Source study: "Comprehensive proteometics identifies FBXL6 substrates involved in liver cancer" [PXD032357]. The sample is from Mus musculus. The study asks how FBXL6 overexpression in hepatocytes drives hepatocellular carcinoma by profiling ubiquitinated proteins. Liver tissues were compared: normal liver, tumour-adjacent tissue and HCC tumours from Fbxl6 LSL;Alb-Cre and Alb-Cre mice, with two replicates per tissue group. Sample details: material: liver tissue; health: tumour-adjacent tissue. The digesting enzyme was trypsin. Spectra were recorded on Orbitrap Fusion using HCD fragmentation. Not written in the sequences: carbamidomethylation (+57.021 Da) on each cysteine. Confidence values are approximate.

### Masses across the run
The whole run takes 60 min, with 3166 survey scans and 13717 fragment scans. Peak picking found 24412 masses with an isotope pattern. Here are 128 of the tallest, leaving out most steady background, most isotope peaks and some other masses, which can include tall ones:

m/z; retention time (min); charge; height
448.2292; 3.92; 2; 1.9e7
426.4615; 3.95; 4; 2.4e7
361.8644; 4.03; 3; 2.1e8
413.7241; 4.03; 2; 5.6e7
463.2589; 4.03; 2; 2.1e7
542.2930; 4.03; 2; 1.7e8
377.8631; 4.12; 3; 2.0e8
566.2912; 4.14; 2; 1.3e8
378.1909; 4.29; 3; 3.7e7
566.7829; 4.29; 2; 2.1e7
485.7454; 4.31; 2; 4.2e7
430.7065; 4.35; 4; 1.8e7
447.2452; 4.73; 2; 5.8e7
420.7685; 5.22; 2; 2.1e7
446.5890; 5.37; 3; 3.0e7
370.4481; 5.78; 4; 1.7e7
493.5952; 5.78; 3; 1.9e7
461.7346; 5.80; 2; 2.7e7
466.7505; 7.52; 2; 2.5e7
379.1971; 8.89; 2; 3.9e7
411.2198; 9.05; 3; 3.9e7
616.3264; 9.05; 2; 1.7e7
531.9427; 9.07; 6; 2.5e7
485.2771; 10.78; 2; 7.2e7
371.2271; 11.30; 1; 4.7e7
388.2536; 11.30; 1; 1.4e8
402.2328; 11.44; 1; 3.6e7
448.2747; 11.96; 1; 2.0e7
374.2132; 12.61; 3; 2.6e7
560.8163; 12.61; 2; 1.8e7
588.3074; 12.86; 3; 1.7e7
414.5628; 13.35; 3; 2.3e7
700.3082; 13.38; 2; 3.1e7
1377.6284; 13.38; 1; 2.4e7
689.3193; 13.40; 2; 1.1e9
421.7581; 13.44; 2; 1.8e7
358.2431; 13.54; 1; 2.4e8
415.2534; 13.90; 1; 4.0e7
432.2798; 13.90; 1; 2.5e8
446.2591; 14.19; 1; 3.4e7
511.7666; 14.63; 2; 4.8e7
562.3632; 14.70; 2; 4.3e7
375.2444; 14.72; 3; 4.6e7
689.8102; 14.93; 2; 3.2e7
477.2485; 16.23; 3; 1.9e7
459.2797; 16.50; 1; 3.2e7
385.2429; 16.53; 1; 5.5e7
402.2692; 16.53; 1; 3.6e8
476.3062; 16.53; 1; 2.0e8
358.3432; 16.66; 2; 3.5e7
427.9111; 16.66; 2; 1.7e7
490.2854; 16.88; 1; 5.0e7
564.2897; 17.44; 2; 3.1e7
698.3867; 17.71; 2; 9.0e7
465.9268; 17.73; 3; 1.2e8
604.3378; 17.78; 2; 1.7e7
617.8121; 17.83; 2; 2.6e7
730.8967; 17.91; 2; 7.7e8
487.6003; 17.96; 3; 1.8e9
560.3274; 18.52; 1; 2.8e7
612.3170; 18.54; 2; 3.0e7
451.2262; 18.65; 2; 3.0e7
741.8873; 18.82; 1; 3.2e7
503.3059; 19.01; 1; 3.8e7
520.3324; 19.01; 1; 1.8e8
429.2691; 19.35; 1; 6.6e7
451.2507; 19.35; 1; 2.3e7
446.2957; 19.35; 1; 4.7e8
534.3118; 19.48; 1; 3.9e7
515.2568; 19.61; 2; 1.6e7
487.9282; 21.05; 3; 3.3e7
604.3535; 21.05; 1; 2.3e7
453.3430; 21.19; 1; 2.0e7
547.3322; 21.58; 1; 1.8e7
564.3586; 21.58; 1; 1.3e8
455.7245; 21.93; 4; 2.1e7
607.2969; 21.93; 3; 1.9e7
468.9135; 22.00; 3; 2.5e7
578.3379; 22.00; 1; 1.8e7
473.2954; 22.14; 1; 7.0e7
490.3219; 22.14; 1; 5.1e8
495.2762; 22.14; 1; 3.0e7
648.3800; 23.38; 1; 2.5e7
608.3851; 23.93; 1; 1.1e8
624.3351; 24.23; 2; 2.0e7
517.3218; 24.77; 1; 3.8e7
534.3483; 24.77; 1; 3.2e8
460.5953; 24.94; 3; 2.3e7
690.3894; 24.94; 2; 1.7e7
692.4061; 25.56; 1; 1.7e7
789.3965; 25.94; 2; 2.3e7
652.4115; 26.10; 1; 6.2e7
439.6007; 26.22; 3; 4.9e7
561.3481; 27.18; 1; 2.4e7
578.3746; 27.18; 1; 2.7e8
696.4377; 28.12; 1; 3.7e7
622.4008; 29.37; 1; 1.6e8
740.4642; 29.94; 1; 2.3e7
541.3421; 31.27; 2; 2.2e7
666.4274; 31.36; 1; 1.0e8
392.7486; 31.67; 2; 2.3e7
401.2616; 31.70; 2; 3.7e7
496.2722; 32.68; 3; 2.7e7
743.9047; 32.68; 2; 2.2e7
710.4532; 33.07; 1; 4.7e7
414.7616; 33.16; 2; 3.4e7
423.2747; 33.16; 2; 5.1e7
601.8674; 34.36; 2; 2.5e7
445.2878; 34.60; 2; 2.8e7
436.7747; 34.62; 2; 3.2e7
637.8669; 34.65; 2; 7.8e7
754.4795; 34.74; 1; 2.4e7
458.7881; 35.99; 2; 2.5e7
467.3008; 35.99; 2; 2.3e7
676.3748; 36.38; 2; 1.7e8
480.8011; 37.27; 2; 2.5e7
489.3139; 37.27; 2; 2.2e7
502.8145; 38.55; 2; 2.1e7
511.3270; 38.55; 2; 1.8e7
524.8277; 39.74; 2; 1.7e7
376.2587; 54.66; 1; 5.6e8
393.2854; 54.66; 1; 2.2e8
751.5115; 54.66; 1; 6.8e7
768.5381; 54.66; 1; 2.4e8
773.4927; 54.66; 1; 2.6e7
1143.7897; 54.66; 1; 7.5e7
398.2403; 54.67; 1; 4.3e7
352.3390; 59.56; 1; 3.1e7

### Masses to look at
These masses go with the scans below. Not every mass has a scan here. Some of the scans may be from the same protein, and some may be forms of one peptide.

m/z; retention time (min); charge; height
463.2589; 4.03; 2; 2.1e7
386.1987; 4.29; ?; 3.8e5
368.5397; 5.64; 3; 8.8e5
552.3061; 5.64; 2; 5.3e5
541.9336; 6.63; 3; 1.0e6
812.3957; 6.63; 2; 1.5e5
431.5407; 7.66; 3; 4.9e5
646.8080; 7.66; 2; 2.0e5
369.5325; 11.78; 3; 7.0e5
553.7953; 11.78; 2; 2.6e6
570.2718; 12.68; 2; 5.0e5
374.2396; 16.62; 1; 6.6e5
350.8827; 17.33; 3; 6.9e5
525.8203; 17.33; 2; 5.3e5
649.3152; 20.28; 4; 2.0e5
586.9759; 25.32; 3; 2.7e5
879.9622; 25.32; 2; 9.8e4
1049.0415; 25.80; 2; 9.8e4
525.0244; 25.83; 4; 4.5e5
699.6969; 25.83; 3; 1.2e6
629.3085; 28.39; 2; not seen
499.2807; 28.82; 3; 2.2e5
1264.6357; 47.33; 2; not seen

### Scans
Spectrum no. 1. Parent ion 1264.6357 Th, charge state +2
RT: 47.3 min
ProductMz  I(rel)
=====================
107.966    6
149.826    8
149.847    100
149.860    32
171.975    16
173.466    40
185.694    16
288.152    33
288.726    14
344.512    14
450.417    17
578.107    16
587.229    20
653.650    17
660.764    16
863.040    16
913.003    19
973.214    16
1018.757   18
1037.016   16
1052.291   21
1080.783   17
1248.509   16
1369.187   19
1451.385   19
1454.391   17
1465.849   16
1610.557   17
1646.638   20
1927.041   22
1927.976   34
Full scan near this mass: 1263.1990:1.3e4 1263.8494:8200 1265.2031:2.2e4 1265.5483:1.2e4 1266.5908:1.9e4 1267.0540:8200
Ion assignments: nothing assigned
Assignment: unassigned

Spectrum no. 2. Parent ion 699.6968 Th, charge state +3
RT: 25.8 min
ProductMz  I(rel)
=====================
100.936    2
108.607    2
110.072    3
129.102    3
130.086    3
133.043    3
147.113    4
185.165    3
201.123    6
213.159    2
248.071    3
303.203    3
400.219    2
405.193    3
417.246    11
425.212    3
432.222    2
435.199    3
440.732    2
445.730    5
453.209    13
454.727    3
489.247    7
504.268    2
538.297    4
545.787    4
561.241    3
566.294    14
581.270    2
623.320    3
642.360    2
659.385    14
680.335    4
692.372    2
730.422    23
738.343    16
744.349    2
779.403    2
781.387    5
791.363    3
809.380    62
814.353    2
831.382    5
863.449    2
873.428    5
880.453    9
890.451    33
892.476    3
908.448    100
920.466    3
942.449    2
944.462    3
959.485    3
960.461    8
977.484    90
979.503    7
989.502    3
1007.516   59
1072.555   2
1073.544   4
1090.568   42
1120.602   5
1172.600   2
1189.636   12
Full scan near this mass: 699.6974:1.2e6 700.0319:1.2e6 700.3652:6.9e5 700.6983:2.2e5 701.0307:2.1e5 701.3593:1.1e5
Ion assignments: 147.113 is y1 +K, 303.203 is y3 +GV, 417.246 is y4 +N, 659.385 is y5 +K[GG], 730.422 is y6 +A, 890.451 is y7 +C, 445.730 is y7++, 977.484 is y8 +S, 489.247 is y8++, 1090.568 is y9 +I, 545.787 is y9++, 1189.636 is y10 +V, 453.209 is b4, 566.294 is b5 +I, 623.320 is b6 +G, 738.343 is b7 +D, 809.380 is b8 +A, 405.193 is b8++, 908.448 is b9 +V, 454.727 is b9++, 1007.516 is b10 +V, 1120.602 is b11 +I, 129.102 is y1-H2O, 130.086 is y1-NH3, 400.219 is y4-NH3, 642.360 is y5-NH3, 873.428 is y7-NH3, 960.461 is y8-NH3, 1072.555 is y9-H2O, 1073.544 is y9-NH3, 1172.600 is y10-NH3, 435.199 is b4-H2O, 791.363 is b8-H2O, 989.502 is b10-H2O, 201.123 is a2, 425.212 is a4, 538.297 is a5, 781.387 is a8, 880.453 is a9, 185.165 is int. VI-CO, 213.159 is int. VI, 248.071 is int. SC, 110.072 is Imm-H, 133.043 is Imm-C(cam)
Assignment: DLSHIGDAVVISCAK[GG]NGVK
ID confidence: very high, 99%
Close rivals: n/a

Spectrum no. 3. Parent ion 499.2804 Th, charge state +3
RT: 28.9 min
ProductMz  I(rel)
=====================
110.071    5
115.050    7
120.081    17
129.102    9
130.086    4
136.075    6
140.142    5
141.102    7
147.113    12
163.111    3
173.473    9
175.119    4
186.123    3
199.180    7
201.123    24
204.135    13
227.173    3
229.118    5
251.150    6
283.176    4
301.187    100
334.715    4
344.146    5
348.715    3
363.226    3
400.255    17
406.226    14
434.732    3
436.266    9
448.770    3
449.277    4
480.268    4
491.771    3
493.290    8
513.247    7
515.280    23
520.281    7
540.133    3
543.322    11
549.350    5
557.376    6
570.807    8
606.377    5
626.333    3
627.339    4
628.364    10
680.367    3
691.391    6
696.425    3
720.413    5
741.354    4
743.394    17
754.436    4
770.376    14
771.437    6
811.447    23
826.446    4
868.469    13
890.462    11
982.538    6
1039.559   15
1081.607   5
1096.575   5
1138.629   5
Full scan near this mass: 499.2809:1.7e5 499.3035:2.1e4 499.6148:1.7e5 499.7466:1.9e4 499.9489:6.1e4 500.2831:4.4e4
Ion assignments: 147.113 is y1 +K, 204.135 is y2 +G, 301.187 is y3 +P, 400.255 is y4 +V, 515.280 is y5 +D, 628.364 is y6 +I, 743.394 is y7 +D, 890.462 is y8 +F, 570.807 is y10++ +HL, 627.339 is y11++ +I, 493.290 is b3 +K[GG]IH, 606.377 is b4 +L, 868.469 is b6 +FD, 434.732 is b6++, 1096.575 is b8 +ID, 129.102 is y1-H2O, 130.086 is y1-NH3, 186.123 is y2-H2O, 283.176 is y3-H2O, 201.123 is int. DI-CO, 229.118 is int. DI, 251.150 is int. IH, 344.146 is int. DID, 513.247 is int. HLFD, 110.071 is Imm-H, 120.081 is Imm-F
Assignment: K[GG]IHLFDIDVPGK
ID confidence: very high, 99%
Close rivals: n/a

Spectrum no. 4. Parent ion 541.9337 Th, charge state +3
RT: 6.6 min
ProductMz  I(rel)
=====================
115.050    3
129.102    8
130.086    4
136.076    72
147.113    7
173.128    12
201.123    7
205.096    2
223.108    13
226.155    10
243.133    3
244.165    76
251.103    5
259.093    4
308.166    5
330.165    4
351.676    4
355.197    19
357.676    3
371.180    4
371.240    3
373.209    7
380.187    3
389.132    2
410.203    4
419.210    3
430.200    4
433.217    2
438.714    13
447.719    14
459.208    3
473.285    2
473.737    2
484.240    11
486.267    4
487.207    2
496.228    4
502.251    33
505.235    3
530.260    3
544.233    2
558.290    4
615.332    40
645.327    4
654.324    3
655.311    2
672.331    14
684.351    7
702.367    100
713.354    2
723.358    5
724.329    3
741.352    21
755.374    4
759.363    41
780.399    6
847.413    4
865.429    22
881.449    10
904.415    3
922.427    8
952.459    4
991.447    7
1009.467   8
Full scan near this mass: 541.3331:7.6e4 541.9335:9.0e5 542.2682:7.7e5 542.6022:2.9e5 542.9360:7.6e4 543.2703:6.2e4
Ion assignments: 147.113 is y1 +K, 244.165 is y2 +P, 373.209 is y3 +E, 502.251 is y4 +E, 615.332 is y5 +L, 702.367 is y6 +S, 865.429 is y7 +Y, 433.217 is y7++, 952.459 is y8 +S, 371.240 is b2 +KK[GG], 486.267 is b3 +D, 672.331 is b5 +EG, 759.363 is b6 +S, 380.187 is b6++, 922.427 is b7 +Y, 1009.467 is b8 +S, 505.235 is b8++, 129.102 is y1-H2O, 130.086 is y1-NH3, 226.155 is y2-H2O, 355.197 is y3-H2O, 484.240 is y4-H2O, 684.351 is y6-H2O, 847.413 is y7-H2O, 654.324 is b5-H2O, 655.311 is b5-NH3, 741.352 is b6-H2O, 371.180 is b6-H2O++, 904.415 is b7-H2O, 991.447 is b8-H2O, 496.228 is b8-H2O++, 173.128 is int. SL-CO, 201.123 is int. SL, 223.108 is int. SY-CO, 243.133 is int. LE, 251.103 is int. SY, 259.093 is int. EE, 330.165 is int. SLE, 389.132 is int. DEGS, 459.208 is int. SLEE, 544.233 is int. K[GG]DEG, 136.076 is Imm-Y
Assignment: KK[GG]DEGSYSLEEPK
ID confidence: high, 85%
Close rivals: K[GG]KDEGSYSLEEPK, very low, 10%
The fragments leave the site open.

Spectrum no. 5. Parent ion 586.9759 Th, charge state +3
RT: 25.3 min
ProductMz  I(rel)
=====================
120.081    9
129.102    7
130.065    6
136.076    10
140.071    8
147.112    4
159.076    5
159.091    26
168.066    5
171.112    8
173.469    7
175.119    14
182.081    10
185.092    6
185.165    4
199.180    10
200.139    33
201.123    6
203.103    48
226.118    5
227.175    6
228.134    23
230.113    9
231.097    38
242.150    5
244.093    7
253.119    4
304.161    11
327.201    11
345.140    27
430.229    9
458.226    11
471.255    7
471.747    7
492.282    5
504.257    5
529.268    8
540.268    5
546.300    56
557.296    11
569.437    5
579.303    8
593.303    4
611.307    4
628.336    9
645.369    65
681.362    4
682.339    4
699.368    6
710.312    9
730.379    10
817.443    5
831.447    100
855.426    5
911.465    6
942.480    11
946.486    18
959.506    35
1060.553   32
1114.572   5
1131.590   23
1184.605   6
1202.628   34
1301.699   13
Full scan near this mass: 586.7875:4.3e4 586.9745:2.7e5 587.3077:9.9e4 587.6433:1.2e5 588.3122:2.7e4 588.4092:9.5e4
Ion assignments: 175.119 is y1 +R, 304.161 is y2 +E, 546.300 is y3 +K[GG], 645.369 is y4 +V, 831.447 is y5 +W, 959.506 is y6 +Q, 1060.553 is y7 +T, 1131.590 is y8 +A, 1202.628 is y9 +A, 1301.699 is y10 +V, 231.097 is b2 +TE, 345.140 is b3 +N, 458.226 is b4 +I, 557.296 is b5 +V, 628.336 is b6 +A, 699.368 is b7 +A, 529.268 is y3-NH3, 942.480 is y6-NH3, 471.255 is y6-H2O++, 471.747 is y6-NH3++, 1184.605 is y9-H2O, 593.303 is y9-NH3++, 540.268 is b5-NH3, 611.307 is b6-NH3, 681.362 is b7-H2O, 682.339 is b7-NH3, 203.103 is a2, 430.229 is a4, 171.112 is int. VA, 200.139 is int. NI-CO, 228.134 is int. NI, 230.113 is int. TQ, 242.150 is int. VAA, 244.093 is int. EN, 327.201 is int. NIV, 159.091 is Imm-W
Assignment: TENIVAATQWVK[GG]ER
ID confidence: very high, 99%
Close rivals: n/a

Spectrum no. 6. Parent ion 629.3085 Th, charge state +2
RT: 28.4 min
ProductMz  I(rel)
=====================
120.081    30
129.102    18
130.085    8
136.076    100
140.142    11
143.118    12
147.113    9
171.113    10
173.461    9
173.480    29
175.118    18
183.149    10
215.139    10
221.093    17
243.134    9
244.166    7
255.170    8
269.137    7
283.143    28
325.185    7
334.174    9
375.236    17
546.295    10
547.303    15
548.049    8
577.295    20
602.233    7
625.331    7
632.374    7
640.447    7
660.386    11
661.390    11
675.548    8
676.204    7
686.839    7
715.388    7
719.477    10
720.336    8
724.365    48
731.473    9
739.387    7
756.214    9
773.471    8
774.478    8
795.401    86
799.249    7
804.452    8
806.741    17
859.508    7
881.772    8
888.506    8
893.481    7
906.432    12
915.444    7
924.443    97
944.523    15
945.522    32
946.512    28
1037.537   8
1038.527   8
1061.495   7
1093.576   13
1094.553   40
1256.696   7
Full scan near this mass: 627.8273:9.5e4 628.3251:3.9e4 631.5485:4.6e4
Ion assignments: 175.118 is y1 +R, 375.236 is y3 +SL, 577.295 is y5 +SD, 724.365 is y6 +F, 795.401 is y7 +A, 924.443 is y8 +E, 1037.537 is y9 +I, 1094.553 is y10 +G, 221.093 is b2 +YG, 334.174 is b3 +I, 906.432 is y8-H2O, 143.118 is int. GI-CO, 171.113 is int. GI, 215.139 is int. IE-CO, 243.134 is int. IE, 120.081 is Imm-F, 136.076 is Imm-Y
Assignment: YGIEAFSDSLR
ID confidence: very high, 99%
Close rivals: n/a

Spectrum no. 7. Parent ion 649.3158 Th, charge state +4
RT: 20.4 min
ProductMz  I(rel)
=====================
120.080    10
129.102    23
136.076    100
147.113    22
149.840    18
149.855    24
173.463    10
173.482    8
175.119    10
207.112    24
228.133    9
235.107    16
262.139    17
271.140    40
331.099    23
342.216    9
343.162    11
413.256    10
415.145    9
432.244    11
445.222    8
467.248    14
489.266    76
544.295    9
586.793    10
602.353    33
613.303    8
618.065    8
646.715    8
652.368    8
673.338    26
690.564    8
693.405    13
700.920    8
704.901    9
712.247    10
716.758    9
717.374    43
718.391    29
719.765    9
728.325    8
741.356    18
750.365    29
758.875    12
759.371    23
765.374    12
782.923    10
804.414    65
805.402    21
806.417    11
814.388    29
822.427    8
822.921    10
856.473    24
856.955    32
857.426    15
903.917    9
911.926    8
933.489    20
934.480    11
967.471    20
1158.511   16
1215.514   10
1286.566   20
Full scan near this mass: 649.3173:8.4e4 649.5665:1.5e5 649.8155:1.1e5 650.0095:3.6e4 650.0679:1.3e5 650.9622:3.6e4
Ion assignments: 147.113 is y1 +K, 262.139 is y2 +D, 432.244 is y4 +GL, 489.266 is y5 +G, 602.353 is y6 +I, 717.374 is y7 +D, 804.414 is y8 +S, 967.471 is y9 +Y, 911.926 is y16++, 342.216 is b2 +VK[GG], 413.256 is b3 +A, 544.295 is b4 +M, 673.338 is b5 +E, 586.793 is b9++, 750.365 is b12++ +PTE, 814.388 is b13++ +Q, 129.102 is y1-H2O, 741.356 is b12-H2O++, 228.133 is int. IGG, 343.162 is int. DIGG, 445.222 is int. K[GG]AM, 136.076 is Imm-Y
Assignment: VK[GG]AMEVDERPTEQYSDIGGLDK
ID confidence: very high, 99%
Close rivals: n/a

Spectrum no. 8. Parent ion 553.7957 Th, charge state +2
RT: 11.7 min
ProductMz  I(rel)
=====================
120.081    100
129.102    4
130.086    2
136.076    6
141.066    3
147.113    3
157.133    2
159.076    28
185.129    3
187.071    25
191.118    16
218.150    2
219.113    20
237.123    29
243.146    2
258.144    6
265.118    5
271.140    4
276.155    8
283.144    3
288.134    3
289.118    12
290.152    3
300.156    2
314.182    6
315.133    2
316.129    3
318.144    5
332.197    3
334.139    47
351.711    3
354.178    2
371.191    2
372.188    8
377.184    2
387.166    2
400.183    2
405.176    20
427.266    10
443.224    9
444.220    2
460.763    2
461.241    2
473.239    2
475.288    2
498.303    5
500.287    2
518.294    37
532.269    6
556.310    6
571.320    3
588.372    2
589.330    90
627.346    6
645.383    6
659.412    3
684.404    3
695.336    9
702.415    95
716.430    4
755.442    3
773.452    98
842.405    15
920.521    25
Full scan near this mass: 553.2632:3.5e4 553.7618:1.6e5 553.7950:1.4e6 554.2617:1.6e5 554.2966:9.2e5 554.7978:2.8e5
Ion assignments: 147.113 is y1 +K, 276.155 is y2 +E, 518.294 is y3 +K[GG], 589.330 is y4 +A, 702.415 is y5 +L, 351.711 is y5++, 773.452 is y6 +A, 920.521 is y7 +F, 460.763 is y7++, 187.071 is b2 +DA, 334.139 is b3 +F, 405.176 is b4 +A, 129.102 is y1-H2O, 130.086 is y1-NH3, 258.144 is y2-H2O, 500.287 is y3-H2O, 571.320 is y4-H2O, 684.404 is y5-H2O, 755.442 is y6-H2O, 316.129 is b3-H2O, 387.166 is b4-H2O, 159.076 is a2, 377.184 is a4, 157.133 is int. AL-CO, 185.129 is int. AL, 191.118 is int. AF-CO, 219.113 is int. AF, 290.152 is int. AFA, 314.182 is int. AK[GG], 332.197 is int. FAL, 354.178 is int. K[GG]E-H2O, 372.188 is int. K[GG]E, 427.266 is int. LAK[GG], 443.224 is int. AK[GG]E, 498.303 is int. ALAK[GG], 556.310 is int. LAK[GG]E, 120.081 is Imm-F
Assignment: DAFALAK[GG]EK
ID confidence: very high, 99%
Close rivals: n/a

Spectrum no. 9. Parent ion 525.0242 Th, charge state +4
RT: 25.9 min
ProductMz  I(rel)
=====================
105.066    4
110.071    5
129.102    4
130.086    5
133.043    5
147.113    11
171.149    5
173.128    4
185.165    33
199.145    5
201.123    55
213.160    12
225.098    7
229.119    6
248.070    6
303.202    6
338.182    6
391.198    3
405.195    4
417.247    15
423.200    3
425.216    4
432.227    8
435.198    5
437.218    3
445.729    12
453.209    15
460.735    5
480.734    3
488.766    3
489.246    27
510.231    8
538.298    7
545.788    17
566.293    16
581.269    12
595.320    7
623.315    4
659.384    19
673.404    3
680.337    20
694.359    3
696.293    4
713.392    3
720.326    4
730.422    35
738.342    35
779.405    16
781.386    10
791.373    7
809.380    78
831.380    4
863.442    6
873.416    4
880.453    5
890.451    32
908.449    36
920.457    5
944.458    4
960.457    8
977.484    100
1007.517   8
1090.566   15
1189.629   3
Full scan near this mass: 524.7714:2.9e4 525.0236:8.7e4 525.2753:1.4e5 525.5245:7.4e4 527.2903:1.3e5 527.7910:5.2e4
The same neutral mass as scan 2, at another charge and at about the same time. The peaks in common include scan 2's y6, y7, y7++, y8, y8++, y9, y9++ and y10.
Ion assignments: 147.113 is y1 +K, 303.202 is y3 +GV, 417.247 is y4 +N, 659.384 is y5 +K[GG], 730.422 is y6 +A, 890.451 is y7 +C, 445.729 is y7++, 977.484 is y8 +S, 489.246 is y8++, 1090.566 is y9 +I, 545.788 is y9++, 1189.629 is y10 +V, 595.320 is y10++, 229.119 is b2 +DL, 453.209 is b4 +SH, 566.293 is b5 +I, 623.315 is b6 +G, 738.342 is b7 +D, 809.380 is b8 +A, 405.195 is b8++, 908.449 is b9 +V, 1007.517 is b10 +V, 129.102 is y1-H2O, 130.086 is y1-NH3, 713.392 is y6-NH3, 437.218 is y7-NH3++, 960.457 is y8-NH3, 480.734 is y8-NH3++, 435.198 is b4-H2O, 720.326 is b7-H2O, 791.373 is b8-H2O, 201.123 is a2, 425.216 is a4, 538.298 is a5, 781.386 is a8, 880.453 is a9, 171.149 is int. VV-CO, 185.165 is int. VI-CO, 199.145 is int. VV, 213.160 is int. VI, 225.098 is int. SH, 248.070 is int. SC, 338.182 is int. LSH, 423.200 is int. HIGD, 110.071 is Imm-H, 133.043 is Imm-C(cam)
Assignment: DLSHIGDAVVISCAK[GG]NGVK
ID confidence: very high, 99%
Close rivals: n/a

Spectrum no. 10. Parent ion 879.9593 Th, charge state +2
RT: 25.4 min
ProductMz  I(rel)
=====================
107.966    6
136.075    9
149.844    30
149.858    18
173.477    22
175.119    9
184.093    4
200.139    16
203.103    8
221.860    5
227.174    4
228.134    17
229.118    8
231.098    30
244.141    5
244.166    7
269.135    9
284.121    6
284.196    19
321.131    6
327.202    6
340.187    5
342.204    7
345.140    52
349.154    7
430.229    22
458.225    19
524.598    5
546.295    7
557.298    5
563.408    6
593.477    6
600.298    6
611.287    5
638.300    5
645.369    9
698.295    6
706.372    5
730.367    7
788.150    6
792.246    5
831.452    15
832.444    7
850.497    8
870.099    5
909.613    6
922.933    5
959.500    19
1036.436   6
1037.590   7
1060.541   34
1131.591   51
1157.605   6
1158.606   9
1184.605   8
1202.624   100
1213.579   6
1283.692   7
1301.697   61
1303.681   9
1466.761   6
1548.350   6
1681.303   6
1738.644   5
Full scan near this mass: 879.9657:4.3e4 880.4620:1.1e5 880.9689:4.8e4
Same neutral mass as scan 5, at another charge and at about the same time. The peaks in common include scan 5's y3, y4, y5, y6, y7, y8, y9 and y10.
Ion assignments: 175.119 is y1 +R, 546.295 is y3 +K[GG]E, 645.369 is y4 +V, 831.452 is y5 +W, 959.500 is y6 +Q, 1060.541 is y7 +T, 1131.591 is y8 +A, 1202.624 is y9 +A, 1301.697 is y10 +V, 231.098 is b2 +TE, 345.140 is b3 +N, 458.225 is b4 +I, 557.298 is b5 +V, 1184.605 is y9-H2O, 1283.692 is y10-H2O, 203.103 is a2, 430.229 is a4, 200.139 is int. NI-CO, 228.134 is int. NI, 284.196 is int. IVA, 327.202 is int. NIV
Assignment: TENIVAATQWVK[GG]ER
ID confidence: very high, 99%
Close rivals: n/a

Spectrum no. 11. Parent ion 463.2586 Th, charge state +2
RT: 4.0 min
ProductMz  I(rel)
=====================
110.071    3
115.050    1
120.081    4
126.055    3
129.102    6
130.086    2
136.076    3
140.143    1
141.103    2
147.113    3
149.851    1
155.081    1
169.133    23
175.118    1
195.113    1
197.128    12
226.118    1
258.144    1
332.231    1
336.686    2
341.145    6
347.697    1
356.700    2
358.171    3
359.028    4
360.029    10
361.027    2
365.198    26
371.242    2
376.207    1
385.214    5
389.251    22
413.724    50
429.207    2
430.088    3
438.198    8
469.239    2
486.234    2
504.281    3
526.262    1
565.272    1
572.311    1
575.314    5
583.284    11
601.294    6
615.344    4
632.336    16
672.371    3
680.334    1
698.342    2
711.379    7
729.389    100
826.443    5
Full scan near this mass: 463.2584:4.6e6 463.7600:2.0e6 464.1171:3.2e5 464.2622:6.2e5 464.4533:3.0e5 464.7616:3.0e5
Ion assignments: 147.113 is y1 +K, 615.344 is y4 +K[GG]EP, 729.389 is y5 +N, 365.198 is y5++, 826.443 is y6 +P, 413.724 is y6++, 197.128 is b2 +VP, 129.102 is y1-H2O, 130.086 is y1-NH3, 711.379 is y5-H2O, 169.133 is a2, 469.239 is int. K[GG]EP, 486.234 is int. NK[GG]E, 583.284 is int. PNK[GG]E, 680.334 is int. PNK[GG]EP
Assignment: VPNK[GG]EPK
ID confidence: high, 90%
Close rivals: n/a

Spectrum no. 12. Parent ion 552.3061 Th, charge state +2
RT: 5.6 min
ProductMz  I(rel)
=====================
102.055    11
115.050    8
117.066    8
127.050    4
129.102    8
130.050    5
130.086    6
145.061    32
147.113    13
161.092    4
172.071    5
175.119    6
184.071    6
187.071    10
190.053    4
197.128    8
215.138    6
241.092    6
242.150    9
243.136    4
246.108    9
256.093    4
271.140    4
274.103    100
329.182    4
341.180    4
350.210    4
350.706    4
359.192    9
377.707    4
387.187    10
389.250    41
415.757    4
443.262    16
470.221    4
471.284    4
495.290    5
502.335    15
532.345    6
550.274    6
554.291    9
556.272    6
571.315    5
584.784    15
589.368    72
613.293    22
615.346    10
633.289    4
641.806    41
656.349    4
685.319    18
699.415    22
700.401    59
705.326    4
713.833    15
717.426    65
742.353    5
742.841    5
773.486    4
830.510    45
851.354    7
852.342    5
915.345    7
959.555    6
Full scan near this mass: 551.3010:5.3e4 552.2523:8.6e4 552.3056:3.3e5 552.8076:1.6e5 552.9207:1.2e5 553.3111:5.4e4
Ion assignments: 147.113 is y1 +K, 389.250 is y2 +K[GG], 502.335 is y3 +L, 589.368 is y4 +S, 717.426 is y5 +Q, 830.510 is y6 +I, 415.757 is y6++, 959.555 is y7 +E, 145.061 is b2 +SG, 274.103 is b3 +E, 387.187 is b4 +I, 129.102 is y1-H2O, 130.086 is y1-NH3, 699.415 is y5-H2O, 700.401 is y5-NH3, 350.210 is y5-H2O++, 350.706 is y5-NH3++, 127.050 is b2-H2O, 256.093 is b3-H2O, 117.066 is a2, 246.108 is a3, 359.192 is a4, 187.071 is int. GE, 215.138 is int. EI-CO, 242.150 is int. IQ, 243.136 is int. EI, 329.182 is int. IQS, 443.262 is int. SLK[GG], 571.315 is int. QSLK[GG], 102.055 is Imm-E
Assignment: SGEIQSLK[GG]K
ID confidence: very high, 99%
Close rivals: n/a

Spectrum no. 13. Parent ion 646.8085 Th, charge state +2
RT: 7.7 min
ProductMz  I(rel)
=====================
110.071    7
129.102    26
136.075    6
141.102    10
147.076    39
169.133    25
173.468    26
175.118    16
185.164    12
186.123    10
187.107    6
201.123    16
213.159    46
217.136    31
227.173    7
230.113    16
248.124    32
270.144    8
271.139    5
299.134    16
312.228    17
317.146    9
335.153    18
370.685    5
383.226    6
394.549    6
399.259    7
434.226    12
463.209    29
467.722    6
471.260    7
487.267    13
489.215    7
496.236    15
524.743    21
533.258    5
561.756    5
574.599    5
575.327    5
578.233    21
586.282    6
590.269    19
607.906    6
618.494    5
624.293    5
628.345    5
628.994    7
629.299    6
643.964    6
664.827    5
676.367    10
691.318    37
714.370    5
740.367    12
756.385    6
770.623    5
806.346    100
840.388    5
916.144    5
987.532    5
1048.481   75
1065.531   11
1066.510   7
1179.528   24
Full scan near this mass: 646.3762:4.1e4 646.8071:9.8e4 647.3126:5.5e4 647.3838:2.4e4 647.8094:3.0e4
Ion assignments: 175.118 is y1 +R, 335.153 is y2 +C, 463.209 is y3 +Q, 578.233 is y4 +D, 691.318 is y5 +L, 806.346 is y6 +D, 1048.481 is y7 +K[GG], 524.743 is y7++, 1179.528 is y8 +M, 590.269 is y8++, 487.267 is b3 +IMK[GG], 217.136 is a2, 489.215 is int. MK[GG]D, 586.282 is int. K[GG]DLD
Assignment: IMK[GG]DLDQCR
ID confidence: very high, 99%
Close rivals: n/a

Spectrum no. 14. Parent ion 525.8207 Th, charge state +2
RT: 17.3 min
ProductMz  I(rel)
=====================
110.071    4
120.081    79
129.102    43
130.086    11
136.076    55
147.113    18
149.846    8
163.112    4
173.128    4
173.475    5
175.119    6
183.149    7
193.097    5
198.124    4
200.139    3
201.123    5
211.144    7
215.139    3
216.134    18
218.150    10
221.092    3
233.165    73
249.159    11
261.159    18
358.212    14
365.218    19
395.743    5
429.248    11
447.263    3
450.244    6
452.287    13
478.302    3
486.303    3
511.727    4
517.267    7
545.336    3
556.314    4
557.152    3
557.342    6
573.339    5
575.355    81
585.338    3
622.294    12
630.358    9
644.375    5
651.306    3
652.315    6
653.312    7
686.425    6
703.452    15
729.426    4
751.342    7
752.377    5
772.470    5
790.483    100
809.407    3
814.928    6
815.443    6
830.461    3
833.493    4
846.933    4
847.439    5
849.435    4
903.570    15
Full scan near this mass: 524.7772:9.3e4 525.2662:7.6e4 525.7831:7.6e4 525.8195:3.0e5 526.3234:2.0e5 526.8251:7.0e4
Ion assignments: 147.113 is y1 +K, 218.150 is y2 +A, 365.218 is y3 +F, 478.302 is y4 +I, 575.355 is y5 +P, 703.452 is y6 +K, 790.483 is y7 +S, 395.743 is y7++, 903.570 is y8 +L, 452.287 is y8++, 261.159 is b2 +FL, 573.339 is b5 +SKP, 686.425 is b6 +I, 833.493 is b7 +F, 129.102 is y1-H2O, 130.086 is y1-NH3, 200.139 is y2-H2O, 201.123 is y2-NH3, 772.470 is y7-H2O, 556.314 is b5-NH3, 233.165 is a2, 183.149 is int. PI-CO, 198.124 is int. SK-H2O, 211.144 is int. PI, 216.134 is int. SK, 358.212 is int. PIF, 429.248 is int. PIFA, 120.081 is Imm-F
Assignment: FLSKPIFAK
ID confidence: very high, 99%
Close rivals: n/a

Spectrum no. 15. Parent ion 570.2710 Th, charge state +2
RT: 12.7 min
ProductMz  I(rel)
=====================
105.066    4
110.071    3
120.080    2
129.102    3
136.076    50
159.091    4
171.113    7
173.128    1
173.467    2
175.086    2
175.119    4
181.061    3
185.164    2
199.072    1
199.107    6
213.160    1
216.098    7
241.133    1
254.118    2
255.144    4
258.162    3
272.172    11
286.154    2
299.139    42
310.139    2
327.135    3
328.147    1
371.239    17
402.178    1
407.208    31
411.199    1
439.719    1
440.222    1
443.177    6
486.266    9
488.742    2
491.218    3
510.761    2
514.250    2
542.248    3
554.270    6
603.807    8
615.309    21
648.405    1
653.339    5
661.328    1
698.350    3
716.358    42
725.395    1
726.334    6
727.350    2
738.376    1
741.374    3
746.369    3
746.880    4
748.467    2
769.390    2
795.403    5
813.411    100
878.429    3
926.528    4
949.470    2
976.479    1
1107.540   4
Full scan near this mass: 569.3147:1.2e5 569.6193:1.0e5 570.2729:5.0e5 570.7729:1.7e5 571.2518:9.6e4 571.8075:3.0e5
Ion assignments: 175.119 is y1 +R, 272.172 is y2 +P, 371.239 is y3 +V, 486.266 is y4 +D, 615.309 is y5 +E, 716.358 is y6 +T, 813.411 is y7 +P, 407.208 is y7++, 976.479 is y8 +Y, 488.742 is y8++, 327.135 is b2 +YY, 255.144 is y2-NH3, 698.350 is y6-H2O, 795.403 is y7-H2O, 299.139 is a2, 171.113 is int. PT-CO, 199.107 is int. PT, 443.177 is int. PTED, 542.248 is int. PTEDV, 136.076 is Imm-Y
Assignment: YYPTEDVPR
ID confidence: very high, 99%
Close rivals: n/a

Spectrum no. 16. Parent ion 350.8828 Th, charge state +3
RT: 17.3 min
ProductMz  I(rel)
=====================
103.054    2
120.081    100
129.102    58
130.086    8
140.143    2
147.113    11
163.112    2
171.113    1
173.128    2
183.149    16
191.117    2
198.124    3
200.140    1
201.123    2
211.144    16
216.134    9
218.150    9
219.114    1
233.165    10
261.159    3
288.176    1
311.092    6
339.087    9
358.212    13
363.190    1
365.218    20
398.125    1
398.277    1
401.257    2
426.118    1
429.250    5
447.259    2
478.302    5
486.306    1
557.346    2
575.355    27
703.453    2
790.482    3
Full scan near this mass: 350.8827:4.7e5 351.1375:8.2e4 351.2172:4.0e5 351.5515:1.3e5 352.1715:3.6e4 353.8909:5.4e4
The same neutral mass as scan 14, in a different charge state and at about the same time. The peaks in common include scan 14's b2, y1, y2, y3, y4, y5, y6 and y7.
Ion assignments: 147.113 is y1 +K, 218.150 is y2 +A, 365.218 is y3 +F, 478.302 is y4 +I, 575.355 is y5 +P, 703.453 is y6 +K, 790.482 is y7 +S, 261.159 is b2 +FL, 129.102 is y1-H2O, 130.086 is y1-NH3, 200.140 is y2-H2O, 201.123 is y2-NH3, 233.165 is a2, 183.149 is int. PI-CO, 191.117 is int. FA-CO, 198.124 is int. SK-H2O, 211.144 is int. PI, 216.134 is int. SK, 219.114 is int. FA, 358.212 is int. PIF, 429.250 is int. PIFA, 486.306 is int. KPIF, 120.081 is Imm-F
Assignment: FLSKPIFAK
ID confidence: very high, 99%
Close rivals: n/a

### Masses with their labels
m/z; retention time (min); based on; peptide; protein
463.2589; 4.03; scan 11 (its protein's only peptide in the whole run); VPNK[GG]EPK; Tet1 (rests on one peptide)
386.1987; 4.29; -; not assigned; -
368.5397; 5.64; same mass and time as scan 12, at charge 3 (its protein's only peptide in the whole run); SGEIQSLK[GG]K; Small secreted protein interferon-induced (Q3U6J0) (rests on one peptide)
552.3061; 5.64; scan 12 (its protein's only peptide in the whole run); SGEIQSLK[GG]K; Small secreted protein interferon-induced (Q3U6J0) (rests on one peptide)
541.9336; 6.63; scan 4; KK[GG]DEGSYSLEEPK (site uncertain); Sdc1
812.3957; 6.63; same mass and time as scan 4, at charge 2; KK[GG]DEGSYSLEEPK (site uncertain); Sdc1
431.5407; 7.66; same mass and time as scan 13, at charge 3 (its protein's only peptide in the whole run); IMK[GG]DLDQCR; S100a10 (rests on one peptide)
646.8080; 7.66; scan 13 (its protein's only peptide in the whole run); IMK[GG]DLDQCR; S100a10 (rests on one peptide)
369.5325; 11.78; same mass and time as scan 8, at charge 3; DAFALAK[GG]EK; Psmc3
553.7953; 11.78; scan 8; DAFALAK[GG]EK; Psmc3
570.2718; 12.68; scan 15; YYPTEDVPR; Rpl6
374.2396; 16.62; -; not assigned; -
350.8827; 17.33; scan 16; FLSKPIFAK; Gstm2
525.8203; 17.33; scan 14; FLSKPIFAK; Gstm2
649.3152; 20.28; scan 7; VK[GG]AMEVDERPTEQYSDIGGLDK; Psmc3
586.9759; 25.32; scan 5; TENIVAATQWVK[GG]ER; Rdh16f2
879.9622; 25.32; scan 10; TENIVAATQWVK[GG]ER; Rdh16f2
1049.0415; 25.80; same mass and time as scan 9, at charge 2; DLSHIGDAVVISCAK[GG]NGVK; Pcna
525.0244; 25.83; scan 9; DLSHIGDAVVISCAK[GG]NGVK; Pcna
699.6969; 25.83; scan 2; DLSHIGDAVVISCAK[GG]NGVK; Pcna
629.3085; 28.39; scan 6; YGIEAFSDSLR; Rdh16f2
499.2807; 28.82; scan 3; K[GG]IHLFDIDVPGK; Nit2
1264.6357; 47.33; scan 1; not assigned; -

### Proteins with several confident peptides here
- Scans 5, 6 and 10: 2 peptides of Cis-retinol/3alpha hydroxysterol short-chain dehydrogenase-like protein (Rdh16f2, Q8K3M1). These scans cover residues 87-100 and 182-192 of its 318 residues.
- Scans 7 and 8: 2 peptides of 26S proteasome regulatory subunit 6A (Psmc3, O88685). These scans cover residues 175-196 and 273-281 of its 442 residues.